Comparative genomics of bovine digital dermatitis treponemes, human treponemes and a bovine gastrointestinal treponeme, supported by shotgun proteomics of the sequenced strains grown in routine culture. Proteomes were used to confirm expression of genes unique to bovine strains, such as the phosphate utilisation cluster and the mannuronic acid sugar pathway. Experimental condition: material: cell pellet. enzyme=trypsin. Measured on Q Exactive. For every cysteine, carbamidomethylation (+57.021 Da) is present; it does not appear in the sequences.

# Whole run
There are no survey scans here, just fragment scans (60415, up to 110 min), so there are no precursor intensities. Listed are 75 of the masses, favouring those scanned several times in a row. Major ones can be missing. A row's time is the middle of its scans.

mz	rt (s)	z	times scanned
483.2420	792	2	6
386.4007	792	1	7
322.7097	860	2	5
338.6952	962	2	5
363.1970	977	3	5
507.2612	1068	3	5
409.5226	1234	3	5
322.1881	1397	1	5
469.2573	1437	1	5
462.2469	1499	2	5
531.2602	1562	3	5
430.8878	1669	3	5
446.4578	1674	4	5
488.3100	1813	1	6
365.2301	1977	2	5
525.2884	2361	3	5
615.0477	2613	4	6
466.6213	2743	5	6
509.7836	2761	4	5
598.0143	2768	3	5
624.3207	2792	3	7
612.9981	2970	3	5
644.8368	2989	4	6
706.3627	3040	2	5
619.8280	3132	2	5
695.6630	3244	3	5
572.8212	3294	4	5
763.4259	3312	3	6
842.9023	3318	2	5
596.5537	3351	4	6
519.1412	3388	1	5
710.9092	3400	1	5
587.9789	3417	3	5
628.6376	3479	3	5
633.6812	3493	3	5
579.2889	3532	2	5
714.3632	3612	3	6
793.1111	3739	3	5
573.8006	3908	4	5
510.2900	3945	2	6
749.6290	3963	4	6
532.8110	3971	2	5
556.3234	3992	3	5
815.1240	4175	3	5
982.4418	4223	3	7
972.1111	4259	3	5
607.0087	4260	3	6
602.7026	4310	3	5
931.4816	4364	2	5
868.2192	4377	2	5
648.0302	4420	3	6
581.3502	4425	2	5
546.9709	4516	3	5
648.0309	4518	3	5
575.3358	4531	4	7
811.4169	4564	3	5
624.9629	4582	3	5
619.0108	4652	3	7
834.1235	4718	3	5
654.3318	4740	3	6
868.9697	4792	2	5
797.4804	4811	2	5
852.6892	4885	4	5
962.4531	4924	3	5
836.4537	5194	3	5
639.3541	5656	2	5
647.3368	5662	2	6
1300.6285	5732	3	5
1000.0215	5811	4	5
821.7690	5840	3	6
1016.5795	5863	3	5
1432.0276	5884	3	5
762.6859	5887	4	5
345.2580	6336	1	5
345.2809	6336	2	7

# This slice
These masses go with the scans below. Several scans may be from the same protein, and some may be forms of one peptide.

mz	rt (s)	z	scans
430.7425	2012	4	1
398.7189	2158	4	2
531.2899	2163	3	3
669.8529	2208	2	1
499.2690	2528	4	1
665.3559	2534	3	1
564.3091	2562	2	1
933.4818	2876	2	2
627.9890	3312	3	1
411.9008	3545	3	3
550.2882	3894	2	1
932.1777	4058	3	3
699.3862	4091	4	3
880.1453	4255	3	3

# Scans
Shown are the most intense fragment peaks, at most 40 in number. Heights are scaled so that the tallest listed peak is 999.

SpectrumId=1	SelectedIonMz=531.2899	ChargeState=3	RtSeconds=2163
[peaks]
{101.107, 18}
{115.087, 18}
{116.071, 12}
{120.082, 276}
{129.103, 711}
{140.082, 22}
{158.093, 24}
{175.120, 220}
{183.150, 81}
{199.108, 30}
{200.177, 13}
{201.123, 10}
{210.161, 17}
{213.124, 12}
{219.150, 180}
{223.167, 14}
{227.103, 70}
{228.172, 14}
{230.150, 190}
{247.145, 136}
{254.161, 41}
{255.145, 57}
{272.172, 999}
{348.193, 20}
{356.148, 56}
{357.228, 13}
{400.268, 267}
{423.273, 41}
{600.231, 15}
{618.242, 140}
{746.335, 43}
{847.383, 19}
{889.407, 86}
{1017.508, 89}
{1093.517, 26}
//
Interpreted peaks: 175.120: y1, 272.172: y2, 889.407: y7, 1017.508: y8, 228.172: b2, 158.093: y1-17, 254.161: y2-18, 255.145: y2-17, 210.161: b2-18, 357.228: b3-18, 101.107: a1, 200.177: a2, 199.108: internal PE-28, 201.123: internal VT, 219.150: internal VF-28, 227.103: internal PE, 230.150: internal TK, 247.145: internal VF, 348.193: internal FVT, 356.148: internal PEE, 618.242: internal PEEFD, 120.082: imm(F)
First choice: KVFVTKPEEFDPR
Confidence: fairly confident, 90%
Runners-up: nothing close

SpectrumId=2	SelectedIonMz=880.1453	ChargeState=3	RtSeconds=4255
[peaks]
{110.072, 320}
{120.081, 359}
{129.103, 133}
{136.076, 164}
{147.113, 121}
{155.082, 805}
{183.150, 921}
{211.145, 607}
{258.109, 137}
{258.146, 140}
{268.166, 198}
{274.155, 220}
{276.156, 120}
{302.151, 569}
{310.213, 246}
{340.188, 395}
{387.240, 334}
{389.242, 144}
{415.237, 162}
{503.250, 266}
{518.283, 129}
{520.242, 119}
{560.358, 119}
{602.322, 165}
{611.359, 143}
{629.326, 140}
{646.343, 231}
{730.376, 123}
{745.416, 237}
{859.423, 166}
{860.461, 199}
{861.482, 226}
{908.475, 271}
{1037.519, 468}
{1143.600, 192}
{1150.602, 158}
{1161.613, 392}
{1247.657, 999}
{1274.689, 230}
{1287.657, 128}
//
Interpreted peaks: 147.113: y1, 276.156: y2, 389.242: y3, 518.283: y4, 646.343: y5, 745.416: y6, 908.475: y7, 1037.519: y8, 1150.602: y9, 1247.657: y10, 211.145: b2, 268.166: b3, 415.237: b4, 129.103: y1-18, 258.146: y2-18, 1274.689: b13-18, 183.150: a2, 387.240: a4, 155.082: internal PG, 258.109: internal QE, 302.151: internal PGF, 310.213: internal PIV, 340.188: internal PIE, 503.250: internal PIEY, 520.242: internal EYVQ, 560.358: internal PIVLH, 602.322: internal PIEYV, 611.359: internal PGFPIV, 730.376: internal PIEYVQ, 110.072: imm(H), 120.081: imm(F), 136.076: imm(Y)
First choice: IPGFPIVLHGSSSVPIEYVQEIEK
Confidence: confident, 99%
Runners-up: nothing close

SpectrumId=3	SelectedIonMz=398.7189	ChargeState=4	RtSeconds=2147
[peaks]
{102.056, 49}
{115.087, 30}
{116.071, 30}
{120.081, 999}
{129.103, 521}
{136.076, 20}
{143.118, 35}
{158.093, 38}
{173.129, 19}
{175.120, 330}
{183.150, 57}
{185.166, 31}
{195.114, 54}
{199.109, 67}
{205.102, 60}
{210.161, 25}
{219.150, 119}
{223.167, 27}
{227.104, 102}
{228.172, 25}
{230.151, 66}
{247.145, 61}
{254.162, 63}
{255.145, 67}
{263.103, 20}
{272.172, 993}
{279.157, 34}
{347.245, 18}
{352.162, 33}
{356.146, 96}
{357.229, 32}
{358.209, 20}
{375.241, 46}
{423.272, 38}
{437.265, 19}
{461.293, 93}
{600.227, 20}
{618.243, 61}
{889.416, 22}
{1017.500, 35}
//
Same neutral mass as scan 1, at another charge and at about the same time. Recurring here: scan 1's b2, y1, y2, y7 and y8.
Interpreted peaks: 175.120: y1, 272.172: y2, 889.416: y7, 1017.500: y8, 228.172: b2, 375.241: b3, 158.093: y1-17, 254.162: y2-18, 255.145: y2-17, 210.161: b2-18, 357.229: b3-18, 358.209: b3-17, 347.245: a3, 199.109: internal PE-28, 219.150: internal VF-28, 227.104: internal PE, 230.151: internal TK, 247.145: internal VF, 263.103: internal FD, 356.146: internal PEE, 618.243: internal PEEFD, 102.056: imm(E), 120.081: imm(F)
First choice: KVFVTKPEEFDPR
Confidence: confident, 99%
Runners-up: nothing close

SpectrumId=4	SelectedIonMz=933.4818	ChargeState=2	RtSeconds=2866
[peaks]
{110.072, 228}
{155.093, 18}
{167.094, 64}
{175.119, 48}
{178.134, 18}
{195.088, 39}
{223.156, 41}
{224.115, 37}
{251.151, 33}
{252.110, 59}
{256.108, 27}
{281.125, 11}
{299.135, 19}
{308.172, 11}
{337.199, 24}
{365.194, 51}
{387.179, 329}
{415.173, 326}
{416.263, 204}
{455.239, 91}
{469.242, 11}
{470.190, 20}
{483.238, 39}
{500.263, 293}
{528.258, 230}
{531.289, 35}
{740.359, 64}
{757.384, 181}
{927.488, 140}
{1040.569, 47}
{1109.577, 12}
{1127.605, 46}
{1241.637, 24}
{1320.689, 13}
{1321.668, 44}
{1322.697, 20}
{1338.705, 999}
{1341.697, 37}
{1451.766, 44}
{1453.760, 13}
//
Interpreted peaks: 175.119: y1, 416.263: y3, 531.289: y4, 757.384: y6, 927.488: y8, 1040.569: y9, 1127.605: y10, 1241.637: y11, 1338.705: y12, 415.173: b4, 528.258: b5, 1109.577: b11, 740.359: y6-17, 455.239: y8-18^2, 1320.689: y12-18, 1321.668: y12-17, 387.179: a4, 500.263: a5, 167.094: internal GH-28, 195.088: internal GH, 223.156: internal HL-28, 251.151: internal HL, 252.110: internal GGH, 281.125: internal PNS-18, 299.135: internal PNS, 308.172: internal GHL, 365.194: internal GGHL, 469.242: internal PNSIG, 470.190: internal PEDQ, 110.072: imm(H)
First choice: YGGHLPNSIGIPEDQLR
Confidence: confident, 99%
Runners-up: nothing close

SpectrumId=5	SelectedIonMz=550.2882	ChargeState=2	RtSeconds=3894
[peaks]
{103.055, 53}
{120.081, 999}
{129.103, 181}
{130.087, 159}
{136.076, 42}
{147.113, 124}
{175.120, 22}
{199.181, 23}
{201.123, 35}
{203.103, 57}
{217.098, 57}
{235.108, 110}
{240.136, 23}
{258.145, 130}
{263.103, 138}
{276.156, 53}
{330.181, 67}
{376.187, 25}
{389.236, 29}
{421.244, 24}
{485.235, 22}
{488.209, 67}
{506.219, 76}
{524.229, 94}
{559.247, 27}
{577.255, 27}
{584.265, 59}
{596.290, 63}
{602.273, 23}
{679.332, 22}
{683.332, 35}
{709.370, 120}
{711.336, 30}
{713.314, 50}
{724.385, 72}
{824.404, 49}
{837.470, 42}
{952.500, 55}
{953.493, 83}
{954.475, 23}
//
Interpreted peaks: 147.113: y1, 276.156: y2, 389.236: y3, 724.385: y6, 837.470: y7, 952.500: y8, 263.103: b2, 376.187: b3, 711.336: b6, 129.103: y1-18, 130.087: y1-17, 258.145: y2-18, 235.108: a2, 120.081: imm(F)
First choice: FDILAEIEK + a sodium ion in place of a proton (+21.982 Da) (site open)
Confidence: fairly confident, 90%
Runners-up: nothing close

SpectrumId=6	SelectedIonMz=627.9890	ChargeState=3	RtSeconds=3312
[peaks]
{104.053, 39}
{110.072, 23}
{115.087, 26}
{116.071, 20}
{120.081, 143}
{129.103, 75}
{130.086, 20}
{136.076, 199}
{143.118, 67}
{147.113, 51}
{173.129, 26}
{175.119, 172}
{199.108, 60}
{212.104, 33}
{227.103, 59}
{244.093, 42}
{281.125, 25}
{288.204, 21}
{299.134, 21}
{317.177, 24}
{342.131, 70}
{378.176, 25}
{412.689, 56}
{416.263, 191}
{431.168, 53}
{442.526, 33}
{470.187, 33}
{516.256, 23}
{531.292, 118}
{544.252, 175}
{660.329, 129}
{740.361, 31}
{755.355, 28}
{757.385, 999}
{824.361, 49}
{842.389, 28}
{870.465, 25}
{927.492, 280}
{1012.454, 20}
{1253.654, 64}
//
Relative to scan 4, this peptide measures about 16.00 Da heavier. The peaks in common include scan 4's y1, y3, y4, y6 and y8. Shifted by that mass: scan 4's b4 to 431.168, b5 to 544.252.
Interpreted peaks: 175.119: y1, 288.204: y2, 416.263: y3, 531.292: y4, 660.329: y5, 757.385: y6, 870.465: y7, 927.492: y8, 431.168: b4, 544.252: b5, 755.355: b7, 378.176: b7^2, 842.389: b8, 740.361: y6-17, 824.361: b8-18, 412.689: b8-18^2, 516.256: a5, 199.108: internal PE-28, 212.104: internal PN, 227.103: internal PE, 244.093: internal DQ, 281.125: internal PNS-18, 299.134: internal PNS, 342.131: internal PED, 470.187: internal PEDQ, 110.072: imm(H), 136.076: imm(Y)
First choice: YGGH[Oxidation]LPNSIGIPEDQLR
Confidence: leaning, 70%
Runners-up: something unlisted - doubtful, 30%

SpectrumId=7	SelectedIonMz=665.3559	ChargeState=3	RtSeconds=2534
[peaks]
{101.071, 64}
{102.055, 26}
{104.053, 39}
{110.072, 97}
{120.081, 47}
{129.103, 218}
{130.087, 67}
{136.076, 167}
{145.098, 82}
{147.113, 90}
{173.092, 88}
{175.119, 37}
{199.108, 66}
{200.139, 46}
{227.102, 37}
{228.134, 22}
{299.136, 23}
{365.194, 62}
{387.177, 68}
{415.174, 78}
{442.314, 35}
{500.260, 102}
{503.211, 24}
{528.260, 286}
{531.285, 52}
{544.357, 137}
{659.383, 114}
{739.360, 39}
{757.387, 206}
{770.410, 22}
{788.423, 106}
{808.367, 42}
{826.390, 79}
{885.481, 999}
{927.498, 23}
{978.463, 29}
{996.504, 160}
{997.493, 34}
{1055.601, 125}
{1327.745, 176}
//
Compared with scan 4, the neutral mass is about 128.10 Da heavier. Recurring here: scan 4's b4 and b5. Moved by the same mass: scan 4's y3 to 544.357 (y4 here), y4 to 659.383 (y5 here), y6 to 885.481 (y7 here), y8 to 1055.601 (y9 here).
Interpreted peaks: 147.113: y1, 544.357: y4, 659.383: y5, 788.423: y6, 885.481: y7, 1055.601: y9, 415.174: b4, 528.260: b5, 739.360: b7, 826.390: b8, 996.504: b10, 129.103: y1-18, 130.087: y1-17, 200.139: y3-17^2, 770.410: y6-18, 808.367: b8-18, 978.463: b10-18, 387.177: a4, 500.260: a5, 199.108: internal PE-28, 227.102: internal PE, 299.136: internal PNS, 365.194: internal GGHL, 101.071: imm(Q), 102.055: imm(E), 110.072: imm(H), 136.076: imm(Y)
First choice: YGGHLPNSIGIPEDQLRK
Confidence: confident, 99%
Runners-up: nothing close

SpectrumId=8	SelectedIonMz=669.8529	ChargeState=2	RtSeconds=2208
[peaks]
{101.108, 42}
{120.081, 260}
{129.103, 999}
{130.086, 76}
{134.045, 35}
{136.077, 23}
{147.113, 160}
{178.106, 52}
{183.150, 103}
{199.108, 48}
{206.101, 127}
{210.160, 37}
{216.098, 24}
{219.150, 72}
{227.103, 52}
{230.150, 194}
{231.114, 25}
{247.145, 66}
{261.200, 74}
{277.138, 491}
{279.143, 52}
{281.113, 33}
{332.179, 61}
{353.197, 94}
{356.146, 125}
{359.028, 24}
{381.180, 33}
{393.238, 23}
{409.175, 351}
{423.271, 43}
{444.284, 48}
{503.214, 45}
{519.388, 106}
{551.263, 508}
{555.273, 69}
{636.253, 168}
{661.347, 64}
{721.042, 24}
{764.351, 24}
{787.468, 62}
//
Interpreted peaks: 134.045: y1, 281.113: y2, 636.253: y5, 764.351: y6, 210.160: b2-18, 101.108: a1, 661.347: prec-17^2, 120.081: imm(F)
First choice: KVFVTKPEEFD
Confidence: tentative, 60%
Runners-up: something unlisted - tentative, 40%

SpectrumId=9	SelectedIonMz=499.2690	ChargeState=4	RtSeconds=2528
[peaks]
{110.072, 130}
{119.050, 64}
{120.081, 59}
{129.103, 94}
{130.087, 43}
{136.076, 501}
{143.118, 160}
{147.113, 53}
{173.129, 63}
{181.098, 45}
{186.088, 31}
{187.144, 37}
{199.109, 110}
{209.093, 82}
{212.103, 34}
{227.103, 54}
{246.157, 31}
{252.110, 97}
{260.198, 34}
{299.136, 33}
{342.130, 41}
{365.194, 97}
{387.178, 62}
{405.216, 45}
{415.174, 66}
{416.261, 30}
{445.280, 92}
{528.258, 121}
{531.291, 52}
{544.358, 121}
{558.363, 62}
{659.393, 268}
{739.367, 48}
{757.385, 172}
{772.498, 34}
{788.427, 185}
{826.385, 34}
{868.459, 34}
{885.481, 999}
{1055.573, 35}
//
Same neutral mass as scan 7, in a different charge state and at about the same time. Recurring here: that scan's b4, b5, b8, y1, y4, y6 and y7.
Interpreted peaks: 147.113: y1, 544.358: y4, 788.427: y6, 885.481: y7, 415.174: b4, 528.258: b5, 826.385: b8, 129.103: y1-18, 130.087: y1-17, 868.459: y7-17, 387.178: a4, 199.109: internal PE-28, 209.093: internal PE-18, 212.103: internal PN, 227.103: internal PE, 252.110: internal GGH, 299.136: internal PNS, 342.130: internal PED, 365.194: internal GGHL, 110.072: imm(H), 136.076: imm(Y)
First choice: YGGHLPNSIGIPEDQLRK
Confidence: confident, 99%
Runners-up: nothing close

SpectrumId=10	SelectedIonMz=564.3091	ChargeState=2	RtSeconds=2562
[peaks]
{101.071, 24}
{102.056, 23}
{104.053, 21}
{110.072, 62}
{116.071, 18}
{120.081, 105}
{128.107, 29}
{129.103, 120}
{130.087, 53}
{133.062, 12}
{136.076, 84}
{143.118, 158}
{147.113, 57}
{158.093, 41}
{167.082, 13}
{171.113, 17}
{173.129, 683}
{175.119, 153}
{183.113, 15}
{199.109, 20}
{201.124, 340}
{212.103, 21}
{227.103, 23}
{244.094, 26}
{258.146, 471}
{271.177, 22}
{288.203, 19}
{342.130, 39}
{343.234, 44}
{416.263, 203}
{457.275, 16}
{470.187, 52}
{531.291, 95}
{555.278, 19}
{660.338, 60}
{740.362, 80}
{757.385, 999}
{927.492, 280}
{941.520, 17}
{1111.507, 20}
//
Compared with scan 4, the neutral mass is about 738.35 Da lighter. The peaks in common include that scan's y1, y3, y4, y6 and y8.
Interpreted peaks: 175.119: y1, 288.203: y2, 416.263: y3, 531.291: y4, 660.338: y5, 757.385: y6, 927.492: y8, 201.124: b2, 258.146: b3, 158.093: y1-17, 271.177: y2-17, 740.362: y6-17, 183.113: b2-18, 173.129: a2, 143.118: internal IG-28, 171.113: internal IG, 199.109: internal PE-28, 227.103: internal PE, 244.094: internal DQ, 342.130: internal PED, 470.187: internal PEDQ, 101.071: imm(Q), 102.056: imm(E)
First choice: SIGIPEDQLR
Confidence: confident, 99%
Runners-up: nothing close

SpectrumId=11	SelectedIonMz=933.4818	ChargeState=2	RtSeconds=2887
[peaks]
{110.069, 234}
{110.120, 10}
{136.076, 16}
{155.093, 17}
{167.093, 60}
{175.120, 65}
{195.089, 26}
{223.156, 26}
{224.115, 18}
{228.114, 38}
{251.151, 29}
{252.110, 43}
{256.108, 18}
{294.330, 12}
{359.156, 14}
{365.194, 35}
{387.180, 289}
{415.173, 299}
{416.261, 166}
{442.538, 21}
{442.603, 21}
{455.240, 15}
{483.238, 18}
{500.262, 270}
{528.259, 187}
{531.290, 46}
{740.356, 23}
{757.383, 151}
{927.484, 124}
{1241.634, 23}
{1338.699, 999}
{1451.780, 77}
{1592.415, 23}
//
Same precursor as scan 4 and at about the same time. Recurring here: scan 4's b5, y1, y3, y4, y6, y8, y11 and y12.
Interpreted peaks: 175.120: y1, 416.261: y3, 531.290: y4, 757.383: y6, 927.484: y8, 1241.634: y11, 1338.699: y12, 1451.780: y13, 415.173: b4, 528.259: b5, 740.356: y6-17, 455.240: y8-18^2, 387.180: a4, 500.262: a5, 167.093: internal GH-28, 195.089: internal GH, 223.156: internal HL-28, 251.151: internal HL, 252.110: internal GGH, 365.194: internal GGHL, 110.069: imm(H), 136.076: imm(Y)
First choice: YGGHLPNSIGIPEDQLR
Confidence: confident, 99%
Runners-up: nothing close

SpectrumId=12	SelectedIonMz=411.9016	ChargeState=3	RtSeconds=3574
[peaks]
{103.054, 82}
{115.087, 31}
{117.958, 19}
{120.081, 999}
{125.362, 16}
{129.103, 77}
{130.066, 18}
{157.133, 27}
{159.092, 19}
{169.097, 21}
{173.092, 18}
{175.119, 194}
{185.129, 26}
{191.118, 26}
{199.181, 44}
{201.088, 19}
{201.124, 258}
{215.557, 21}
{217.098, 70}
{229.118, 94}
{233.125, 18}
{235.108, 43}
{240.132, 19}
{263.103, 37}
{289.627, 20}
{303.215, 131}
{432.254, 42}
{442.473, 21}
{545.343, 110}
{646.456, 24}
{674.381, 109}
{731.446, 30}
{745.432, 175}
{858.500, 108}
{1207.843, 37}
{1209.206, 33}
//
Interpreted peaks: 175.119: y1, 303.215: y2, 432.254: y3, 545.343: y4, 674.381: y5, 745.432: y6, 858.500: y7, 263.103: b2, 235.108: a2, 157.133: internal LA-28, 173.092: internal AE-28, 185.129: internal LA, 201.088: internal AE, 201.124: internal DI-28, 229.118: internal DI, 120.081: imm(F)
First choice: FDILAEIEKR
Confidence: confident, 99%
Runners-up: nothing close

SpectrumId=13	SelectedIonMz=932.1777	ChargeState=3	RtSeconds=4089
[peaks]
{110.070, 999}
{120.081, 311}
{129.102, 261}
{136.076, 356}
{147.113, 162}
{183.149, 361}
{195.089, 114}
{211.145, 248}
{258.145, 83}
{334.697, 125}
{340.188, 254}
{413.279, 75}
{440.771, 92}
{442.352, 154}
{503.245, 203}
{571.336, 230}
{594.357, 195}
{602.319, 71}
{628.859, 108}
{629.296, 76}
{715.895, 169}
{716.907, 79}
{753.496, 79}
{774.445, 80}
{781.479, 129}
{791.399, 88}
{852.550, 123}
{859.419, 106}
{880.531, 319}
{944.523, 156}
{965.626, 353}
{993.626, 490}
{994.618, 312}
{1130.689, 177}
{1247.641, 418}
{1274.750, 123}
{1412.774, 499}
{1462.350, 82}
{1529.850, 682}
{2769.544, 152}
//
Compared with scan 2, this peptide measures about 156.10 Da heavier. Shared peaks include that scan's y1 and y10. Moved by the same mass: that scan's b4 to 571.336 (b5 here).
Interpreted peaks: 147.113: y1, 1247.641: y10, 571.336: b5, 334.697: b6^2, 781.479: b7, 880.531: b8, 440.771: b8^2, 993.626: b9, 1130.689: b10, 594.357: b11^2, 1274.750: b12, 774.445: b15^2, 129.102: y1-18, 258.145: y2-18, 628.859: b12-18^2, 715.895: b14-18^2, 1529.850: b15-18, 852.550: a8, 965.626: a9, 183.149: internal IP-28, 195.089: internal HG, 211.145: internal IP, 340.188: internal PIE, 602.319: internal PIEYV, 110.070: imm(H), 120.081: imm(F), 136.076: imm(Y)
First choice: RIPGFPIVLHGSSSVPIEYVQEIEK
Confidence: fairly confident, 90%
Runners-up: nothing close

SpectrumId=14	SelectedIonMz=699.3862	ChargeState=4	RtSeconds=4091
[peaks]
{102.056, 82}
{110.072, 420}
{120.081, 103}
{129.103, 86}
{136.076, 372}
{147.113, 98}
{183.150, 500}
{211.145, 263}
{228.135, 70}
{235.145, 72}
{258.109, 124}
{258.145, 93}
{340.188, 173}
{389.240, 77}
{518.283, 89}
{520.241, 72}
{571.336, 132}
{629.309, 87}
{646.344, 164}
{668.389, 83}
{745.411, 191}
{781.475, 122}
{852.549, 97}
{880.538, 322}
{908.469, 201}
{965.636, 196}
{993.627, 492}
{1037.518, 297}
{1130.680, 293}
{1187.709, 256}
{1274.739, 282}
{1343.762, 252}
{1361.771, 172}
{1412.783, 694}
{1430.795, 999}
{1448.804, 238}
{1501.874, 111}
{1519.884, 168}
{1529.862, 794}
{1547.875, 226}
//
Same neutral mass as scan 13, at another charge and at about the same time. The peaks in common include that scan's b5, b7, b8, b9, b10, b12 and y1.
Interpreted peaks: 147.113: y1, 389.240: y3, 518.283: y4, 646.344: y5, 745.411: y6, 908.469: y7, 1037.518: y8, 571.336: b5, 668.389: b6, 781.475: b7, 880.538: b8, 993.627: b9, 1130.680: b10, 1187.709: b11, 1274.739: b12, 1361.771: b13, 1448.804: b14, 1547.875: b15, 129.103: y1-18, 258.145: y2-18, 1343.762: b13-18, 1430.795: b14-18, 1529.862: b15-18, 852.549: a8, 965.636: a9, 1519.884: a15, 183.150: internal IP-28, 211.145: internal IP, 228.135: internal VQ, 258.109: internal QE, 340.188: internal PIE, 520.241: internal EYVQ, 102.056: imm(E), 110.072: imm(H), 120.081: imm(F), 136.076: imm(Y)
First choice: RIPGFPIVLHGSSSVPIEYVQEIEK
Confidence: confident, 99%
Runners-up: nothing close

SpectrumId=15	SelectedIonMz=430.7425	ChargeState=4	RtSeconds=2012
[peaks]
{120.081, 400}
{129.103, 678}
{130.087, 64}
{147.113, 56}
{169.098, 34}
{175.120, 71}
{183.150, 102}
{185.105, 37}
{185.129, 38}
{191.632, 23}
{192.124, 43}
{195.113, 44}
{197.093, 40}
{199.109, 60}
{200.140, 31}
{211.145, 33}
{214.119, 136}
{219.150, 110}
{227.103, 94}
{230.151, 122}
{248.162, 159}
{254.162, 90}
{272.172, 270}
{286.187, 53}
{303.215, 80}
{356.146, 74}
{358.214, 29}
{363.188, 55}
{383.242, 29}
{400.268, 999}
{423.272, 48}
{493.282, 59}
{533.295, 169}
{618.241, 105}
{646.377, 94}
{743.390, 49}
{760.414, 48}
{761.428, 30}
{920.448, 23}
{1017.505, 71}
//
Compared with scan 1, the neutral mass is about 128.09 Da heavier. Shifted by that mass: scan 1's y1 to 303.215 (y2 here), y2 to 400.268 (y3 here), y7 to 1017.505 (y8 here).
Interpreted peaks: 147.113: y1, 303.215: y2, 400.268: y3, 920.448: y7, 1017.505: y8, 129.103: y1-18, 130.087: y1-17, 286.187: y2-17, 383.242: y3-17, 192.124: y3-17^2, 211.145: b2-17, 358.214: b3-17, 356.146: internal PEE, 618.241: internal PEEFD, 120.081: imm(F)
First choice: KVFVTKPEEFDPRK
Confidence: fairly confident, 90%
Runners-up: nothing close

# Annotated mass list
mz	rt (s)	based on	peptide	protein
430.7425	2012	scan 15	KVFVTKPEEFDPRK	fba
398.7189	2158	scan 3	KVFVTKPEEFDPR	fba
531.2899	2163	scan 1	KVFVTKPEEFDPR	fba
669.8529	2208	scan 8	KVFVTKPEEFD (uncertain)	fba, if the peptide is right
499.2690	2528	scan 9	YGGHLPNSIGIPEDQLRK	fba
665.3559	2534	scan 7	YGGHLPNSIGIPEDQLRK	fba
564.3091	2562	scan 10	SIGIPEDQLR	fba
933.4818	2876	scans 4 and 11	YGGHLPNSIGIPEDQLR	fba
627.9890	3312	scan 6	YGGH[Oxidation]LPNSIGIPEDQLR (uncertain)	fba, if the peptide is right
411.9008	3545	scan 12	FDILAEIEKR	fba
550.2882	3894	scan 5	FDILAEIEK with a sodium ion in place of a proton (+21.982 Da) (unlocalised)	fba
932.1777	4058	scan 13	RIPGFPIVLHGSSSVPIEYVQEIEK	fba
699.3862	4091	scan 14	RIPGFPIVLHGSSSVPIEYVQEIEK	fba
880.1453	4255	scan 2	IPGFPIVLHGSSSVPIEYVQEIEK	fba

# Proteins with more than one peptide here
- Scans 1, 2, 3, 4, 5, 7, 9, 10, 11, 12, 13, 14 and 15: 9 peptides of Class II fructose-1,6-bisphosphate aldolase (fba, A0A0B7GVL6, Treponema phagedenis). These scans cover residues 216-267 and 292-305 of its 332 residues. Scans 6 and 8 may belong here too.